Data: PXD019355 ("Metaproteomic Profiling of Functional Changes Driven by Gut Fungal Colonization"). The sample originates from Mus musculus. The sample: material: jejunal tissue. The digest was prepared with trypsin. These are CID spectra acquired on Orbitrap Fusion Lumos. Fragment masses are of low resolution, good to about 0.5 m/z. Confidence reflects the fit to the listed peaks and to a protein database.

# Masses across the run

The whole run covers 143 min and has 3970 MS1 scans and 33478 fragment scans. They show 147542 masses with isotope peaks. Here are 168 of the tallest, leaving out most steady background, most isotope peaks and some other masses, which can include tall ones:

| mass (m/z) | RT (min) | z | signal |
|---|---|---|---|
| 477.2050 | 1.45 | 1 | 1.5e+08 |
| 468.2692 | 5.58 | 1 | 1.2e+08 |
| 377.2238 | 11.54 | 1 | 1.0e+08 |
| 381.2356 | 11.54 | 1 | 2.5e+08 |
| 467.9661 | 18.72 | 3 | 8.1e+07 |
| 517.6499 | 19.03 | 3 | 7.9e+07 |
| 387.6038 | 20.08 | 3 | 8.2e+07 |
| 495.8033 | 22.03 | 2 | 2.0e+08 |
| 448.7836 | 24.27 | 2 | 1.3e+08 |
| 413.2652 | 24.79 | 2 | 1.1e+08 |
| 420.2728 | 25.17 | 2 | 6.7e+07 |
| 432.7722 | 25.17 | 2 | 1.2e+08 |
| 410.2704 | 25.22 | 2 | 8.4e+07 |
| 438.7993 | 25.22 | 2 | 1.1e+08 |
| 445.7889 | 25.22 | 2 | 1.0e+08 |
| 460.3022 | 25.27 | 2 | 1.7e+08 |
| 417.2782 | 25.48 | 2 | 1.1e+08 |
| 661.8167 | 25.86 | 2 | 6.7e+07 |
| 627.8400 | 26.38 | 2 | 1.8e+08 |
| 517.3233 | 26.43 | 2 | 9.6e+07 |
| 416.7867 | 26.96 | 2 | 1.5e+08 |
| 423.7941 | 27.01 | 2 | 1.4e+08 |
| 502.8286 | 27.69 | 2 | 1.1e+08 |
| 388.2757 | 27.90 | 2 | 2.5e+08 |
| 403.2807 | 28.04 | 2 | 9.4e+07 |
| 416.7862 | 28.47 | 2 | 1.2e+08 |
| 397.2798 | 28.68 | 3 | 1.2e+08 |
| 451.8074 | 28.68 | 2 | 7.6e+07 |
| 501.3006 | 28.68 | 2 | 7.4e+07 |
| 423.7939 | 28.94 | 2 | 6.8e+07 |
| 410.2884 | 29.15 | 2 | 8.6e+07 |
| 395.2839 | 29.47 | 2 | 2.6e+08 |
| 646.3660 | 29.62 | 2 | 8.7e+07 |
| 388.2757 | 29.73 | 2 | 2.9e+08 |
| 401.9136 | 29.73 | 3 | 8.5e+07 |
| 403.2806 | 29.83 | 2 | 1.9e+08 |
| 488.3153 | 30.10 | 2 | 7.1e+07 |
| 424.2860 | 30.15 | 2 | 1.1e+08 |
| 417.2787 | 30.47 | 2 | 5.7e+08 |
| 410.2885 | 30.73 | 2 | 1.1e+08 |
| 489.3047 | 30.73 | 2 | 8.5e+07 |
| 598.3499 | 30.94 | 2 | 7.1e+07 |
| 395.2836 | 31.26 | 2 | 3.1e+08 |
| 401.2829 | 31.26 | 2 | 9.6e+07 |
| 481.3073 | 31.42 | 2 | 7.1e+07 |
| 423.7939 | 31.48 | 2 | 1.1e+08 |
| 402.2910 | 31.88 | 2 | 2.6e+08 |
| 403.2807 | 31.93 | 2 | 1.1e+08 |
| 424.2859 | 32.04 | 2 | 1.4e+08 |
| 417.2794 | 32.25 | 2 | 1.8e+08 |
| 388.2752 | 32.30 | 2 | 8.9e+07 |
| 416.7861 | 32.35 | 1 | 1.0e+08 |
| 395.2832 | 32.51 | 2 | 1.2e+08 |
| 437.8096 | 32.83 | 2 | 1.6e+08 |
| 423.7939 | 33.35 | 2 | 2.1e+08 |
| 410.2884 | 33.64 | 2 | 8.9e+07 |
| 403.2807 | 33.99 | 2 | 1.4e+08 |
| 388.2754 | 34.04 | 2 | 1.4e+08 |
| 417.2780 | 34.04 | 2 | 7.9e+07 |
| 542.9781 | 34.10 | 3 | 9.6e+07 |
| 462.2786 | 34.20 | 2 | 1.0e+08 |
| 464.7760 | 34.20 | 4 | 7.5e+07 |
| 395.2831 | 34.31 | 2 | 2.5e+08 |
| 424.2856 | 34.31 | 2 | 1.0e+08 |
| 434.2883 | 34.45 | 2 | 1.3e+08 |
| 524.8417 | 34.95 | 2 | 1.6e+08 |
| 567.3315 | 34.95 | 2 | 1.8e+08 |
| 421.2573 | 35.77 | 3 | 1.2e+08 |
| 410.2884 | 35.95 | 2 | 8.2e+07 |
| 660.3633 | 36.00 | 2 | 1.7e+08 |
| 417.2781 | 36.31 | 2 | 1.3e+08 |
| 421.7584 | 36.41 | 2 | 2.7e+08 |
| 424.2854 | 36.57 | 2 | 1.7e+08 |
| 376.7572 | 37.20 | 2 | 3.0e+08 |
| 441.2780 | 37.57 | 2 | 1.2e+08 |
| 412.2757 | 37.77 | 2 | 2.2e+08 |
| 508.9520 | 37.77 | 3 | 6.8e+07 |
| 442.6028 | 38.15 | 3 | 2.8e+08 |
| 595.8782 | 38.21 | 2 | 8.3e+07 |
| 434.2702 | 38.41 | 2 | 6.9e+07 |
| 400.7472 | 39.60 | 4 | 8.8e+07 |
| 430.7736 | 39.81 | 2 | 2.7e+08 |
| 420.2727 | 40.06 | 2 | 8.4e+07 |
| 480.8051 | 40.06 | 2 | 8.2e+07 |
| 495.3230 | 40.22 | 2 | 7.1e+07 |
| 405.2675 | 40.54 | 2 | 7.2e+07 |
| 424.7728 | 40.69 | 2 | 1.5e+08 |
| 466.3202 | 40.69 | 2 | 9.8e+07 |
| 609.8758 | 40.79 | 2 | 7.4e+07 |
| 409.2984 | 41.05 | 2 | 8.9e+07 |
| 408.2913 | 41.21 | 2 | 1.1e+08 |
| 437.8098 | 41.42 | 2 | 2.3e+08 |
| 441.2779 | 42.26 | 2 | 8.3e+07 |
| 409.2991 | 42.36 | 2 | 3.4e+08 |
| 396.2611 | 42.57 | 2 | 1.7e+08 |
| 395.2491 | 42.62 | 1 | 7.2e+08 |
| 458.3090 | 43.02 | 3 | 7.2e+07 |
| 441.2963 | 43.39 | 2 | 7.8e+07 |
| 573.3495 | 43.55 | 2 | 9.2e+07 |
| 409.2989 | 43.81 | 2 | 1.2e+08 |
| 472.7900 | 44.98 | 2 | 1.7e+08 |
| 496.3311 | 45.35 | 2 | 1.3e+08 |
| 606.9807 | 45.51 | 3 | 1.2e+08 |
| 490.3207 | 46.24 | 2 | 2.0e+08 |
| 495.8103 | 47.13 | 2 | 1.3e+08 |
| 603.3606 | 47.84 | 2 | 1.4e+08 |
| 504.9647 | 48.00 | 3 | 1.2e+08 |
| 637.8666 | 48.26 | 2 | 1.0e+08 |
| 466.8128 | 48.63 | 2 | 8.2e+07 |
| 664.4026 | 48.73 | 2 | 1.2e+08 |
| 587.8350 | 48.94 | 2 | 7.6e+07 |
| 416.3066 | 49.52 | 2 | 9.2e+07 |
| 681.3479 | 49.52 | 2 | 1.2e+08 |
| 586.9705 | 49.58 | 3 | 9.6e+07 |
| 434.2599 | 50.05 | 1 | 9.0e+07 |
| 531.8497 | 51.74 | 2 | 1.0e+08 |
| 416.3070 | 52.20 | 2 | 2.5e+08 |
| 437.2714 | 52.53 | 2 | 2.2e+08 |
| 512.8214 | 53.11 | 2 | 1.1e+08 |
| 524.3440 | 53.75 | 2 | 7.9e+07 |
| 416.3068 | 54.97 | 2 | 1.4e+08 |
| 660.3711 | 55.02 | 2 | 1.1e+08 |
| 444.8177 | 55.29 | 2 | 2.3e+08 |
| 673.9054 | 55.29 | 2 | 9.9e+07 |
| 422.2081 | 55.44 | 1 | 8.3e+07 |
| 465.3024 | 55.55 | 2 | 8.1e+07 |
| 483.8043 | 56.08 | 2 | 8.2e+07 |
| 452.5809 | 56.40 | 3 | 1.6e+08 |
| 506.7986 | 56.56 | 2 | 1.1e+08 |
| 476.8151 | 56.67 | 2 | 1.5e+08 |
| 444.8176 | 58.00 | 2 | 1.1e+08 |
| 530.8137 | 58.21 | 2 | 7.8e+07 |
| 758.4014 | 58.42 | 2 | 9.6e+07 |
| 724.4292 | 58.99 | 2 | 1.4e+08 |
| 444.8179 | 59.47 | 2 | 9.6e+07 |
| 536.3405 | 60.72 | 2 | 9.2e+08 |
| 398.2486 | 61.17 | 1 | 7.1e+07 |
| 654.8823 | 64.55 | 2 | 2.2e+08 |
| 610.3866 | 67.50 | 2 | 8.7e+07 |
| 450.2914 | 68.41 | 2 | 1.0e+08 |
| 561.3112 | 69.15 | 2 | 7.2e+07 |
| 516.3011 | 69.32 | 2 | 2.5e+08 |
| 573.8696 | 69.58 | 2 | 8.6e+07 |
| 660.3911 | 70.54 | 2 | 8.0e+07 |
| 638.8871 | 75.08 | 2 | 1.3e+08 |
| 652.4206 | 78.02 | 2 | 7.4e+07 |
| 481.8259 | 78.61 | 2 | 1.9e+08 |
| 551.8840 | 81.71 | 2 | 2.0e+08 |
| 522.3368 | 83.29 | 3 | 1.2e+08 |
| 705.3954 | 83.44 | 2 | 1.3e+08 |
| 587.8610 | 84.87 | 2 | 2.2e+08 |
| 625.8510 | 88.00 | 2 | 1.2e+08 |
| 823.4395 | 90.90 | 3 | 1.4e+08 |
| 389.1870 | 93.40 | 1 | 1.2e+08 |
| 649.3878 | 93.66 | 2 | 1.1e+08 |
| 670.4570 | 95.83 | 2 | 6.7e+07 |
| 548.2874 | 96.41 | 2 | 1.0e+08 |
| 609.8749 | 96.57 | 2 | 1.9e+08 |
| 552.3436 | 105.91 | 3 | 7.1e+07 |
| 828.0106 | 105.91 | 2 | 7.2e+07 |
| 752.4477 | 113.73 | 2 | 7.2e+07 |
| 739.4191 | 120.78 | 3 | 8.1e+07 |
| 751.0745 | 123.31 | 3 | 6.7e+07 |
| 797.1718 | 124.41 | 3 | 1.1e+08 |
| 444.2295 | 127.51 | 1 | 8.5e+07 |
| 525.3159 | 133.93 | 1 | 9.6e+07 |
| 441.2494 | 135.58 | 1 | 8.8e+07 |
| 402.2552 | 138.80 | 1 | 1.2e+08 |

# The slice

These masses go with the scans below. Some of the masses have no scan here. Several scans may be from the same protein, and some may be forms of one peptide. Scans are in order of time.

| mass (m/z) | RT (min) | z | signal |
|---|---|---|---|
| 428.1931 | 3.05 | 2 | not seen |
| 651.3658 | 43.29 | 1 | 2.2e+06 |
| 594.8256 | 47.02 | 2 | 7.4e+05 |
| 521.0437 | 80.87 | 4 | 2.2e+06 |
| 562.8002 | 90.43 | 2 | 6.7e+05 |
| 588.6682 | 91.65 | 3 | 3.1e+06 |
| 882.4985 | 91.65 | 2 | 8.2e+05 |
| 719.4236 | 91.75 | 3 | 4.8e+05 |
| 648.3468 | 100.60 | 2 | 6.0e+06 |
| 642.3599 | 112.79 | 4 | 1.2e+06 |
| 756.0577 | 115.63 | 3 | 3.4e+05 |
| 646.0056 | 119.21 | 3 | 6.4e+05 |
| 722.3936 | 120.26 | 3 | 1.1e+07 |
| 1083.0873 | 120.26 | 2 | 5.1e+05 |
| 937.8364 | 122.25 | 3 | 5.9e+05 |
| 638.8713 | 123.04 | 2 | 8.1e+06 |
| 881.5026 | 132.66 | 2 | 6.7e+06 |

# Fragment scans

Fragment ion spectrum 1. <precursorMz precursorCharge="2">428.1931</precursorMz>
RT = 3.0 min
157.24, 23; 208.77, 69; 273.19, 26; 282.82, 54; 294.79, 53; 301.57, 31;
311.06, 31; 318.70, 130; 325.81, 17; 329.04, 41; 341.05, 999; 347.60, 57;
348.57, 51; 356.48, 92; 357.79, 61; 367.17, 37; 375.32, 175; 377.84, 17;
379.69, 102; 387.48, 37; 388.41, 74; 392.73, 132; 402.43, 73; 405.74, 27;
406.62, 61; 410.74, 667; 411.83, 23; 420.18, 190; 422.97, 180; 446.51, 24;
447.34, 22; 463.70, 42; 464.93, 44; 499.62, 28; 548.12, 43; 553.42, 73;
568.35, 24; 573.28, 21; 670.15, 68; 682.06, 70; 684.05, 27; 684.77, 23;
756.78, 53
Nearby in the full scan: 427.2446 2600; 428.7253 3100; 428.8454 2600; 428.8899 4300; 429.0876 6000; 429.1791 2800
Sequence: not identified

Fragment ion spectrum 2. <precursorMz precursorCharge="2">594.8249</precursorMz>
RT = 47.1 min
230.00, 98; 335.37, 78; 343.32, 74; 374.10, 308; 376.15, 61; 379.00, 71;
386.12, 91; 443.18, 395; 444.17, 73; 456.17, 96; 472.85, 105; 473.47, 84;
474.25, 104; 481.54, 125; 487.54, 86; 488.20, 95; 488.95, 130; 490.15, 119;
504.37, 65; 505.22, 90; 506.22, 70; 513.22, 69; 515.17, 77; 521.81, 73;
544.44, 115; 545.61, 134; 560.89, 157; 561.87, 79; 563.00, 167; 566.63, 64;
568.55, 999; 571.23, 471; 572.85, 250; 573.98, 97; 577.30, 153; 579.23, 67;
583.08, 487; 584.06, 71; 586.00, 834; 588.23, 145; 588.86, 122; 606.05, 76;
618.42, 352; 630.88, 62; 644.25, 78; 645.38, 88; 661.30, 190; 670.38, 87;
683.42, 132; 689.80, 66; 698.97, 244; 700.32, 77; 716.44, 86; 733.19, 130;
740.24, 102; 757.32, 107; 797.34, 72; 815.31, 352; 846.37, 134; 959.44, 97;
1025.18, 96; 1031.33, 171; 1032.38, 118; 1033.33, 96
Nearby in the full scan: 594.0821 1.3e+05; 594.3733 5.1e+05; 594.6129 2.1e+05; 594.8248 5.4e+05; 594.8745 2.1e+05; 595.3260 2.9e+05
Sequence: [TMT6plex]-ILDEDQAR
ID confidence: 0.98
Other possibilities: none in contention
From: UDP-N-acetylhexosamine pyrophosphorylase-like protein 1 (Uap1l1, Q3TW96)
Fragment ions: 343.32 b1, 374.10 y3, 456.17 b2, 571.23 b3, 586.00 parent-H2O²⁺, 618.42 y5, 700.32 b4, 733.19 y6, 797.34 b5-H2O, 815.31 b5, 846.37 y7

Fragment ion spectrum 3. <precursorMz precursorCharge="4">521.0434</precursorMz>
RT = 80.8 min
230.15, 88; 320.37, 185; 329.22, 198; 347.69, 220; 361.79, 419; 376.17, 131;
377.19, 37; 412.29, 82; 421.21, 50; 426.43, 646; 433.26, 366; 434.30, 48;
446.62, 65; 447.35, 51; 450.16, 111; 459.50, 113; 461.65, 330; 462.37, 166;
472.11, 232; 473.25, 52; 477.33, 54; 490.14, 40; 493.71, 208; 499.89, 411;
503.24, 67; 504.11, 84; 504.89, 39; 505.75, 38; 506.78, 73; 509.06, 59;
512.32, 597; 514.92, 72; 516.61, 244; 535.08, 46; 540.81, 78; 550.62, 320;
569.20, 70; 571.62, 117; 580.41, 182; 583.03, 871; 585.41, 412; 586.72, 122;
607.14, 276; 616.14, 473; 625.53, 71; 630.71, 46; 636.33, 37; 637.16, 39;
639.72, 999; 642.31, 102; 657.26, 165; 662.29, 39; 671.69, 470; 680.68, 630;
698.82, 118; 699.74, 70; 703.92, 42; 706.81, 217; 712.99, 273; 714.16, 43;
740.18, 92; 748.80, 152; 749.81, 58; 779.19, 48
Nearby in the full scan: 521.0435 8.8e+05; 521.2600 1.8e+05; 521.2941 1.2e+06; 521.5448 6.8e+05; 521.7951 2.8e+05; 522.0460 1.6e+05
Sequence: [TMT6plex]-NQLHEALELFHSGK[TMT6plex]
ID confidence: 0.99
Other possibilities: none in contention
From: Alcohol dehydrogenase 6A (class V) (Adh6a, E9Q5Z6)
Fragment ions: 329.22 y4²⁺, 361.79 b4²⁺, 376.17 y1, 377.19 y1 isotope, 426.43 b5²⁺, 433.26 y2, 434.30 y2 isotope, 459.50 y6²⁺, 461.65 b6²⁺, 472.11 b2, 473.25 b2 isotope, 499.89 y11³⁺, 503.24 y3-NH3, 516.61 parent-H2O⁴⁺, 550.62 b12³⁺, 580.41 y8²⁺, 583.03 b8²⁺, 585.41 b3, 616.14 y9²⁺, 639.72 b9²⁺, 657.26 y4, 680.68 y10²⁺, 712.99 b10²⁺, 748.80 y11²⁺

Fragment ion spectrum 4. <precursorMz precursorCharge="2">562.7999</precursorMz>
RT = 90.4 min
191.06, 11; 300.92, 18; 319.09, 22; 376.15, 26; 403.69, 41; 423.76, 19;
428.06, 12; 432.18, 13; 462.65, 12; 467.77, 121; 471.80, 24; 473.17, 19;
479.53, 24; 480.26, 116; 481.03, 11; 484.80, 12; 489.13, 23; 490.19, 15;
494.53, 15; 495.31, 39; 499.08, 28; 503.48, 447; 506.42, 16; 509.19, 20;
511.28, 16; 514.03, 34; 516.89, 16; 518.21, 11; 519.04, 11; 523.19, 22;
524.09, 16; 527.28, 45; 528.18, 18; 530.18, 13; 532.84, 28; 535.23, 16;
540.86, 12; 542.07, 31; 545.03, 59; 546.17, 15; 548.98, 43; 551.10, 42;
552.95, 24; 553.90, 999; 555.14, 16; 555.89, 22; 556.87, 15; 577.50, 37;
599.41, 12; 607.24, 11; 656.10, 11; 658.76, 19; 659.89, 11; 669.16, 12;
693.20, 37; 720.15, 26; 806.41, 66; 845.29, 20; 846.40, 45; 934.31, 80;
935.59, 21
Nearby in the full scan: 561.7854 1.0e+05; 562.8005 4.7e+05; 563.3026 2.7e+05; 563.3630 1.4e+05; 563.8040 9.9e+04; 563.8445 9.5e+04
Sequence: none found

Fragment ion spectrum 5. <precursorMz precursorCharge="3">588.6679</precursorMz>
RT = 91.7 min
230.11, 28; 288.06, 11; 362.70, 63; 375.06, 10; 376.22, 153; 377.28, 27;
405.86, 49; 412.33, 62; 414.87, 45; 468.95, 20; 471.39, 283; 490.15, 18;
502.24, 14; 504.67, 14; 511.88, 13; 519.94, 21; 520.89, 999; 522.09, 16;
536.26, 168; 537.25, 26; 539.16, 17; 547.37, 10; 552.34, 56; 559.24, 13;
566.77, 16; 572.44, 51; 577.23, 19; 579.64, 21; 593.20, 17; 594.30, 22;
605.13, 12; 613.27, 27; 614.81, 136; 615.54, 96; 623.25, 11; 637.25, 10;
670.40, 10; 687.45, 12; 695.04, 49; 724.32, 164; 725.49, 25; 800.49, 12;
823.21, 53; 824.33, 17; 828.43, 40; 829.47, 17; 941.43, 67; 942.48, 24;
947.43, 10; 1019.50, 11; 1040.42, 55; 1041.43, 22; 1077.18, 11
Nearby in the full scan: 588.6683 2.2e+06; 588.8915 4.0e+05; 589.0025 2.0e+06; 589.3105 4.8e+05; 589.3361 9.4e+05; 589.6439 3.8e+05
Sequence: [TMT6plex]-GLGGVGSAIVMGC[Carbamidomethyl]K[TMT6plex]
ID confidence: 0.99
Other possibilities: none in contention
From: Alcohol dehydrogenase 6A (class V) (Adh6a, E9Q5Z6)
Fragment ions: 362.70 y4²⁺, 376.22 y1, 377.28 y1 isotope, 405.86 b8-H2O²⁺, 412.33 y5²⁺, 414.87 b8²⁺, 471.39 b9²⁺, 520.89 b10²⁺, 536.26 y2, 537.25 y2 isotope, 613.27 b5, 614.81 b12²⁺, 695.04 b13²⁺, 724.32 y4, 725.49 y4 isotope, 823.21 y5, 824.33 y5 isotope, 828.43 b8, 829.47 b8 isotope, 941.43 b9, 942.48 b9 isotope, 1040.42 b10, 1041.43 b10 isotope

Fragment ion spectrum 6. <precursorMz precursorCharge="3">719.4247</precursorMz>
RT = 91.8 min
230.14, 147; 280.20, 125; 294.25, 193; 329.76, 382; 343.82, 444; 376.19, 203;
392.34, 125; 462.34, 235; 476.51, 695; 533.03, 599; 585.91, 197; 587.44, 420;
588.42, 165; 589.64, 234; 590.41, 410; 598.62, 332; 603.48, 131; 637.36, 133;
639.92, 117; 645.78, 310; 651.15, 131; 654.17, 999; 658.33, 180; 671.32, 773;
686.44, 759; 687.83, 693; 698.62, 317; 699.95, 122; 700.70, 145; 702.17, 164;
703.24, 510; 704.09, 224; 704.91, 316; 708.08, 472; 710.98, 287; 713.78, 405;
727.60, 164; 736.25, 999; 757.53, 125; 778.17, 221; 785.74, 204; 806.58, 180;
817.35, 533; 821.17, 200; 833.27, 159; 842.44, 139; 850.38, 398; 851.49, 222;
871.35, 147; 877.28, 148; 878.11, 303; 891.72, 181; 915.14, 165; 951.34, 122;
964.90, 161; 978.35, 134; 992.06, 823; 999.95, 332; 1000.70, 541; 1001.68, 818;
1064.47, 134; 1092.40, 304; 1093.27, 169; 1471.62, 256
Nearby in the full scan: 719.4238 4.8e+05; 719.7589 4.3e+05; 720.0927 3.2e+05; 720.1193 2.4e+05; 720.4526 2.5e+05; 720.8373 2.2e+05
Sequence: [TMT6plex]-K[TMT6plex]VPPAINQFTQALDR
ID confidence: 0.99
Other possibilities: none in contention
From: Large ribosomal subunit protein eL8 (Rpl7a, P12970)
Fragment ions: 294.25 b1²⁺, 343.82 b2²⁺, 392.34 b3²⁺, 476.51 b5²⁺, 533.03 b6²⁺, 587.44 b1, 588.42 b1 isotope, 589.64 b7²⁺, 603.48 y10²⁺, 654.17 b8²⁺, 658.33 a2, 686.44 b2, 687.83 y12²⁺, 703.24 y6, 704.09 y6 isotope, 713.78 parent-H2O³⁺, 727.60 b9²⁺, 736.25 y13²⁺, 778.17 b10²⁺, 785.74 y14²⁺, 842.44 b11²⁺, 850.38 y7, 851.49 y7 isotope, 877.28 b12²⁺, 978.35 y8, 992.06 b14²⁺, 1064.47 b6, 1092.40 y9, 1093.27 y9 isotope

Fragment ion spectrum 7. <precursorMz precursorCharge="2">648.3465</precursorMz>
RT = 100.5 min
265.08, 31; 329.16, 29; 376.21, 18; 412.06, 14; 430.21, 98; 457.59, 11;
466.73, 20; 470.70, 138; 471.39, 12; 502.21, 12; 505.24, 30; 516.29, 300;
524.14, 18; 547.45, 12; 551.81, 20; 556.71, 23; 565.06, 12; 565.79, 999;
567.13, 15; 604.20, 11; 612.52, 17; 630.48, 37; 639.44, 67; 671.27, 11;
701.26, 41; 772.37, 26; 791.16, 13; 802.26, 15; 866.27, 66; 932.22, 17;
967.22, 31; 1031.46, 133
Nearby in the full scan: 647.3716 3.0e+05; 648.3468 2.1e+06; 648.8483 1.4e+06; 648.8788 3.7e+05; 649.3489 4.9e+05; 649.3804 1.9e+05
Sequence: [TMT6plex]-VTPGSTC[Carbamidomethyl]VVF
ID confidence: 0.99
Other possibilities: none in contention
From: Alcohol dehydrogenase 6A (class V) (Adh6a, E9Q5Z6)
Fragment ions: 265.08 y2, 329.16 b1, 430.21 b2, 524.14 y4, 639.44 parent-H2O²⁺, 772.37 b6, 866.27 y8, 1031.46 b8

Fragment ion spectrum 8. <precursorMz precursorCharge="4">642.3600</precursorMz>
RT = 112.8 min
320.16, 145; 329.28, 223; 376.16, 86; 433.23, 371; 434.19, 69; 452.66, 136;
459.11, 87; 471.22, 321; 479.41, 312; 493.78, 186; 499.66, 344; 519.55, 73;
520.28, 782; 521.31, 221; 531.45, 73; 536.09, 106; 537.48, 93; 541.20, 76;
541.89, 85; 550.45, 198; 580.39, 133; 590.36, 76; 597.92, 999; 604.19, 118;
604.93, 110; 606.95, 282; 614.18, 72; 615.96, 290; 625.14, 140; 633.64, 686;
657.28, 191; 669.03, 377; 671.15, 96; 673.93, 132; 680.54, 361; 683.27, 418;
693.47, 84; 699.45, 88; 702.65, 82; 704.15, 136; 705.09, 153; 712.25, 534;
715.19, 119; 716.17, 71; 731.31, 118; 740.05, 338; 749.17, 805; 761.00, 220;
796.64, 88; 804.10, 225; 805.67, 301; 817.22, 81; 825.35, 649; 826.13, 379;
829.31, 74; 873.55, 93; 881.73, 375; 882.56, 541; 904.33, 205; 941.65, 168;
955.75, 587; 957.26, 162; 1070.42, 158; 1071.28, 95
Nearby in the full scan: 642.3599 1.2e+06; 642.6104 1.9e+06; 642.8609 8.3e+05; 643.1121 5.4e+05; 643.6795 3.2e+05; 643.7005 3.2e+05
Relative to scan 3, the neutral mass is about 485.27 Da heavier. Shared peaks include scan 3's y1, y2, y4, y4²⁺, y9²⁺, y10²⁺, y11²⁺ and y11³⁺. Shifted by that mass, divided by the ion's charge: scan 3's b3 to 1070.42 (b7 here), b4²⁺ to 604.19 (b8²⁺ here), b5²⁺ to 669.03 (b9²⁺ here), b8²⁺ to 825.35 (b12²⁺ here), b10²⁺ to 955.75 (b14²⁺ here).
Sequence: [TMT6plex]-QLPFNQLHEALELFHSGK[TMT6plex]
ID confidence: 0.99
Other possibilities: none in contention
From: Alcohol dehydrogenase 6A (class V) (Adh6a, E9Q5Z6)
Fragment ions: 329.28 y4²⁺, 376.16 y1, 433.23 y2, 434.19 y2 isotope, 471.22 b2, 499.66 y11³⁺, 520.28 y3, 521.31 y3 isotope, 537.48 y12³⁺, 580.39 y8²⁺ or y13³⁺, 604.19 b8²⁺, 615.96 y9²⁺, 657.28 y4, 669.03 b9²⁺, 680.54 y10²⁺, 683.27 b15³⁺, 699.45 y16³⁺, 712.25 b16³⁺, 715.19 b4, 716.17 b4 isotope, 749.17 y11²⁺, 761.00 b11²⁺, 805.67 y12²⁺, 825.35 b12²⁺, 829.31 b5, 881.73 b13²⁺, 955.75 b14²⁺, 1070.42 b7, 1071.28 b7 isotope

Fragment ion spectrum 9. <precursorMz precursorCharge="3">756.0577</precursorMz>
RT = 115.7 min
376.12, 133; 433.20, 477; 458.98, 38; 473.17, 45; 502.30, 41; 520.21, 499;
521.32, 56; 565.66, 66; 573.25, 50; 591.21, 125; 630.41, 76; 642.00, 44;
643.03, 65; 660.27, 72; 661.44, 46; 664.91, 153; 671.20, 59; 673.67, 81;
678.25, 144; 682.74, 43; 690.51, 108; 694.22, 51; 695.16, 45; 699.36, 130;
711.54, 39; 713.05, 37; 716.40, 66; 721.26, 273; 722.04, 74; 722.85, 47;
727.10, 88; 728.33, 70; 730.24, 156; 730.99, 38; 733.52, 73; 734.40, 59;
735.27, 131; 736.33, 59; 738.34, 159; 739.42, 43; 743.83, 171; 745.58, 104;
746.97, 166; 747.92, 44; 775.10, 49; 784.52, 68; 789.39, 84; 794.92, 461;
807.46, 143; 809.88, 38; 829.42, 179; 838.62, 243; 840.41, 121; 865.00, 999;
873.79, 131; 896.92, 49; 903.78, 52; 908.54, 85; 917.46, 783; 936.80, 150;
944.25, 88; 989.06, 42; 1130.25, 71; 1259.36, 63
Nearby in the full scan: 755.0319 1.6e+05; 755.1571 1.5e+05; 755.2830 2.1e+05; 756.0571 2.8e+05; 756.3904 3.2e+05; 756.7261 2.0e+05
Sequence: [TMT6plex]-NAATEDLWESLESASGK[TMT6plex]
ID confidence: 0.99
Other possibilities: none in contention
From: Puromycin-sensitive aminopeptidase (Npepps, Q11011)
Fragment ions: 376.12 y1, 433.20 y2, 502.30 y3-H2O, 520.21 y3, 521.32 y3 isotope, 565.66 b8²⁺, 573.25 y4-H2O, 591.21 y4, 660.27 y5-H2O, 664.91 b10-H2O²⁺, 673.67 b10²⁺, 678.25 y5, 716.40 b5, 721.26 b11-H2O²⁺, 730.24 b11²⁺, 789.39 y6-H2O, 794.92 b12²⁺, 807.46 y6, 829.42 b13-H2O²⁺, 838.62 b13²⁺, 840.41 y13²⁺, 865.00 b14-H2O²⁺, 873.79 b14²⁺, 908.54 b15-H2O²⁺, 917.46 b15²⁺, 936.80 b16-H2O²⁺, 944.25 b7, 1259.36 b9

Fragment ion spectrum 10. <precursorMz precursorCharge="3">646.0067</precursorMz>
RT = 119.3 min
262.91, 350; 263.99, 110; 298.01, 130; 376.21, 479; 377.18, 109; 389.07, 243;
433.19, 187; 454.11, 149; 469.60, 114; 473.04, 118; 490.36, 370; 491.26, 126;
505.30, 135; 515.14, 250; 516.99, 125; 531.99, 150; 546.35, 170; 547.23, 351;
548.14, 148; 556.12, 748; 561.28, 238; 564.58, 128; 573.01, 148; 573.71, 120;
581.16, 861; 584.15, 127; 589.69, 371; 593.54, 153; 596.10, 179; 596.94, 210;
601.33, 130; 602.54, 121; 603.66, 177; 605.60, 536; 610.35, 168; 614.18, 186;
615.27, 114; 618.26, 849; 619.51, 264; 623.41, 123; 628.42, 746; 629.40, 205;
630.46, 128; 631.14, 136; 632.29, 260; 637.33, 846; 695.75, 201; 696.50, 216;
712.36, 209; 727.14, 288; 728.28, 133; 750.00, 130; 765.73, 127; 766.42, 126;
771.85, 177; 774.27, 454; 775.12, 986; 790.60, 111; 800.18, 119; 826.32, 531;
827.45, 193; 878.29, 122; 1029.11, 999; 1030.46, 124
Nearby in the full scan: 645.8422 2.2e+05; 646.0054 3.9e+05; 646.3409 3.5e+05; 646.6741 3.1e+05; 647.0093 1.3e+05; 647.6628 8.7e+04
Sequence: DC[Carbamidomethyl]IPQIVTDYLQNK[TMT6plex]
ID confidence: 0.99
Other possibilities: none in contention
From: Alcohol dehydrogenase 6A (class V) (Adh6a, E9Q5Z6)
Fragment ions: 376.21 y1, 377.18 y1 isotope, 389.07 b3, 490.36 y2, 491.26 y2 isotope, 505.30 y6²⁺, 556.12 y7²⁺, 603.66 b10²⁺, 605.60 y8²⁺, 614.18 b5, 618.26 y3, 774.27 y11²⁺, 826.32 b7, 827.45 b7 isotope

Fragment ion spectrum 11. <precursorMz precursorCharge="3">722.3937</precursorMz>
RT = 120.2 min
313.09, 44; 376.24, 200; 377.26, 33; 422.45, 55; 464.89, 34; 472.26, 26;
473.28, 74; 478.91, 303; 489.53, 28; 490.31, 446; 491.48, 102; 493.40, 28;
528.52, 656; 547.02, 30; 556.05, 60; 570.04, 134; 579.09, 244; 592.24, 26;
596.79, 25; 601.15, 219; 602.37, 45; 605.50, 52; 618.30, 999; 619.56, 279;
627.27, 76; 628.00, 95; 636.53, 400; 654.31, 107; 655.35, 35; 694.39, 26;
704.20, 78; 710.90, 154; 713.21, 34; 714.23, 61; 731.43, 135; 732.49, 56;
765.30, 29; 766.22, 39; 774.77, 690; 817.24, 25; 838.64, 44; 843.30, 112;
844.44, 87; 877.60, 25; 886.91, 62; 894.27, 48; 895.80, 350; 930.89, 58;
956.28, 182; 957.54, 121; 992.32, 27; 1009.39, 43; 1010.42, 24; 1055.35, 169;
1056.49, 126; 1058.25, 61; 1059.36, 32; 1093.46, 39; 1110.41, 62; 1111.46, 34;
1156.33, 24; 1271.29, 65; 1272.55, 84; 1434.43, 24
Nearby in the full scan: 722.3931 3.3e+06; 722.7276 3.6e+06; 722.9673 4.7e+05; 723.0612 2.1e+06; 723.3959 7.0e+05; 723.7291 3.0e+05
Against scan 10, this peptide measures about 229.16 Da heavier. Shared peaks include that scan's y1, y2 and y8²⁺. Shifted by that mass: scan 10's b5 to 843.30.
Sequence: [TMT6plex]-DC[Carbamidomethyl]IPQIVTDYLQNK[TMT6plex]
ID confidence: 0.99
Other possibilities: none in contention
From: Alcohol dehydrogenase 6A (class V) (Adh6a, E9Q5Z6)
Fragment ions: 376.24 y1, 377.26 y1 isotope, 472.26 y2-H2O, 473.28 y2-NH3, 478.91 b6²⁺, 490.31 y2, 491.48 y2 isotope, 528.52 b7²⁺, 570.04 b8-H2O²⁺, 579.09 b8²⁺, 605.50 y8²⁺, 618.30 y3 or b3, 627.27 b9-H2O²⁺, 636.53 b9²⁺, 731.43 y4, 732.49 y4 isotope, 774.77 y11²⁺ or b11²⁺, 843.30 b5, 895.80 b13²⁺, 1009.39 y6, 1010.42 y6 isotope, 1110.41 y7, 1111.46 y7 isotope

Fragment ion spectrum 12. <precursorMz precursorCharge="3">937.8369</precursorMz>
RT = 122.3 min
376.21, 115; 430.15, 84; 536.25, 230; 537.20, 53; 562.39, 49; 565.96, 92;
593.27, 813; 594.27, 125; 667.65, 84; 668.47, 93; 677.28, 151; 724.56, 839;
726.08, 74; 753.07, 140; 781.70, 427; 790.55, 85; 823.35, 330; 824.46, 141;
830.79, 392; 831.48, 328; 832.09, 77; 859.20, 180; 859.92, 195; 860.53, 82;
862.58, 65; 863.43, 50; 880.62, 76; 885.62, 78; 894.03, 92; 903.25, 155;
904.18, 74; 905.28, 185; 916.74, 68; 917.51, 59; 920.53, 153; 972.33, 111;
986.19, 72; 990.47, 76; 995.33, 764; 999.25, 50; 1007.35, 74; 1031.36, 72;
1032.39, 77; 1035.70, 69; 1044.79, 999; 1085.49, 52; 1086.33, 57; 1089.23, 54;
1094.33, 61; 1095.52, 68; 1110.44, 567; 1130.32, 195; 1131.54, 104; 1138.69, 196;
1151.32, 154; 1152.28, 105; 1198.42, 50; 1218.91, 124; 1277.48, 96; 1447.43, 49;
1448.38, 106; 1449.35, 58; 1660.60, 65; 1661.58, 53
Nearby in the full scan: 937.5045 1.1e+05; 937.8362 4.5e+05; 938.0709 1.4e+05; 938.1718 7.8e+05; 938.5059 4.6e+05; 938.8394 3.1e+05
Against scan 5, this peptide measures about 1047.51 Da heavier. The peaks in common include scan 5's y1, y2 and y5. Moved by the same mass, divided by the ion's charge: that scan's b9²⁺ to 995.33 (b19²⁺ here), b10²⁺ to 1044.79 (b20²⁺ here), b12²⁺ to 1138.69 (b22²⁺ here), b13²⁺ to 1218.91 (b23²⁺ here).
Sequence: [TMT6plex]-VTPGSTC[Carbamidomethyl]VVFGLGGVGSAIVMGC[Carbamidomethyl]K[TMT6plex]
ID confidence: 0.99
Other possibilities: none in contention
From: Alcohol dehydrogenase 6A (class V) (Adh6a, E9Q5Z6)
Fragment ions: 376.21 y1, 430.15 b2, 536.25 y2, 537.20 y2 isotope, 565.96 b9²⁺, 593.27 y3, 594.27 y3 isotope, 724.56 b12²⁺, 753.07 b13²⁺, 781.70 b14²⁺, 823.35 y5, 824.46 y5 isotope, 830.79 b15²⁺, 859.92 b16²⁺, 894.03 b17-H2O²⁺, 903.25 b17²⁺, 986.19 b19-H2O²⁺, 990.47 y7-NH3, 995.33 b19²⁺, 1031.36 b8, 1035.70 b20-H2O²⁺, 1044.79 b20²⁺, 1110.44 b21²⁺, 1138.69 b22²⁺, 1218.91 b23²⁺, 1277.48 b10

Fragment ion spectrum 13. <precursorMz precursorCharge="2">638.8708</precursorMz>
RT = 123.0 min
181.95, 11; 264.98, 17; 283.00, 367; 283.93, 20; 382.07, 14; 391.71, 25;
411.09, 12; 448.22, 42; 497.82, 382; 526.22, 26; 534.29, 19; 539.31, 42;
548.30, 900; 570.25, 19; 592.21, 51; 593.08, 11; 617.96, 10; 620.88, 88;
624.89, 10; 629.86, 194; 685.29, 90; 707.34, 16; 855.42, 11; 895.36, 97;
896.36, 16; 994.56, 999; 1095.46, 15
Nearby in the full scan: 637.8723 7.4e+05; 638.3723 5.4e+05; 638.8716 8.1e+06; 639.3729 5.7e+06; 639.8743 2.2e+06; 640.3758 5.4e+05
Sequence: [TMT6plex]-INIDPLVTY
ID confidence: 0.99
Other possibilities: none in contention
From: Alcohol dehydrogenase 6A (class V) (Adh6a, E9Q5Z6)
Fragment ions: 181.95 y1, 283.00 y2, 382.07 y3, 570.25 b3, 592.21 y5, 593.08 y5 isotope, 629.86 parent-H2O²⁺, 685.29 b4, 895.36 b6, 896.36 b6 isotope, 994.56 b7

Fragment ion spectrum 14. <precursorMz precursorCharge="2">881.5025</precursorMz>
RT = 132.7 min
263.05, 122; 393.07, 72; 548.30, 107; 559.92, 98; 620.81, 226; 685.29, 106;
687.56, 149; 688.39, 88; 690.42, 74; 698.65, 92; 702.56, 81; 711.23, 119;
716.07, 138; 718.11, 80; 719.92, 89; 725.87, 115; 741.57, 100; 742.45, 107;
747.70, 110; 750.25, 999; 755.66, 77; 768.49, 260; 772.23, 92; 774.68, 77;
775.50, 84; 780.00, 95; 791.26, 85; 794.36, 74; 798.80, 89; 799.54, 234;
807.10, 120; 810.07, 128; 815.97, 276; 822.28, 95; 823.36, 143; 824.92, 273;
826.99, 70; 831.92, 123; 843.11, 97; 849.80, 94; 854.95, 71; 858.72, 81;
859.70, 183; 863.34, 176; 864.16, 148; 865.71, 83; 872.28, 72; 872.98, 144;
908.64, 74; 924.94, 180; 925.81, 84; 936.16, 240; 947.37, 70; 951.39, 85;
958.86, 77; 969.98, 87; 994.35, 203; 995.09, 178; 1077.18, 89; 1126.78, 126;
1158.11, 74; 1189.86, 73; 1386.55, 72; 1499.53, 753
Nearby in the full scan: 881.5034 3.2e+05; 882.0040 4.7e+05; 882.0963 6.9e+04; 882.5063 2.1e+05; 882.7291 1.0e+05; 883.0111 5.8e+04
Sequence: [TMT6plex]-INIDPLVTYQLPF
ID confidence: 0.40
Other possibilities: none in contention
From: Alcohol dehydrogenase 6A (class V) (Adh6a, E9Q5Z6), if the peptide is right
Fragment ions: 263.05 y2, 685.29 b4, 750.25 y6-H2O, 768.49 y6, 872.28 parent-H2O²⁺, 994.35 b7, 1386.55 b10, 1499.53 b11

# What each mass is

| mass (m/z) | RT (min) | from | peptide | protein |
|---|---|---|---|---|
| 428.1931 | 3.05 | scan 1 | not assigned | - |
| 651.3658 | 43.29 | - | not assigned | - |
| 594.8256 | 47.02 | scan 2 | [TMT6plex]-ILDEDQAR | Uap1l1 |
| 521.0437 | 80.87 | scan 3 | [TMT6plex]-NQLHEALELFHSGK[TMT6plex] | Adh6a |
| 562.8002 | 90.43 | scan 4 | not assigned | - |
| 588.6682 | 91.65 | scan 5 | [TMT6plex]-GLGGVGSAIVMGC[Carbamidomethyl]K[TMT6plex] | Adh6a |
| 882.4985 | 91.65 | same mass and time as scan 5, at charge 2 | [TMT6plex]-GLGGVGSAIVMGC[Carbamidomethyl]K[TMT6plex] | Adh6a |
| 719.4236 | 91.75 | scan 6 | [TMT6plex]-K[TMT6plex]VPPAINQFTQALDR | Rpl7a |
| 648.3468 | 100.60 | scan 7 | [TMT6plex]-VTPGSTC[Carbamidomethyl]VVF | Adh6a |
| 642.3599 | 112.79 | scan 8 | [TMT6plex]-QLPFNQLHEALELFHSGK[TMT6plex] | Adh6a |
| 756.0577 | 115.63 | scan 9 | [TMT6plex]-NAATEDLWESLESASGK[TMT6plex] | Npepps |
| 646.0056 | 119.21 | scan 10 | DC[Carbamidomethyl]IPQIVTDYLQNK[TMT6plex] | Adh6a |
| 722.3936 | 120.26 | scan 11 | [TMT6plex]-DC[Carbamidomethyl]IPQIVTDYLQNK[TMT6plex] | Adh6a |
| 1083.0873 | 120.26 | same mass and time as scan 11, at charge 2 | [TMT6plex]-DC[Carbamidomethyl]IPQIVTDYLQNK[TMT6plex] | Adh6a |
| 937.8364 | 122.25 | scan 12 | [TMT6plex]-VTPGSTC[Carbamidomethyl]VVFGLGGVGSAIVMGC[Carbamidomethyl]K[TMT6plex] | Adh6a |
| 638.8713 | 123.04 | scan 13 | [TMT6plex]-INIDPLVTY | Adh6a |
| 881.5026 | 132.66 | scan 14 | [TMT6plex]-INIDPLVTYQLPF (only a guess) | Adh6a, if the peptide is right |

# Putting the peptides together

- Scans 3, 5, 7, 8, 10, 11, 12 and 13: 7 peptides of Alcohol dehydrogenase 6A (class V) (Adh6a, E9Q5Z6). These scans cover residues 190-213 and 327-367 of its 375 residues. Scan 14 may belong here too.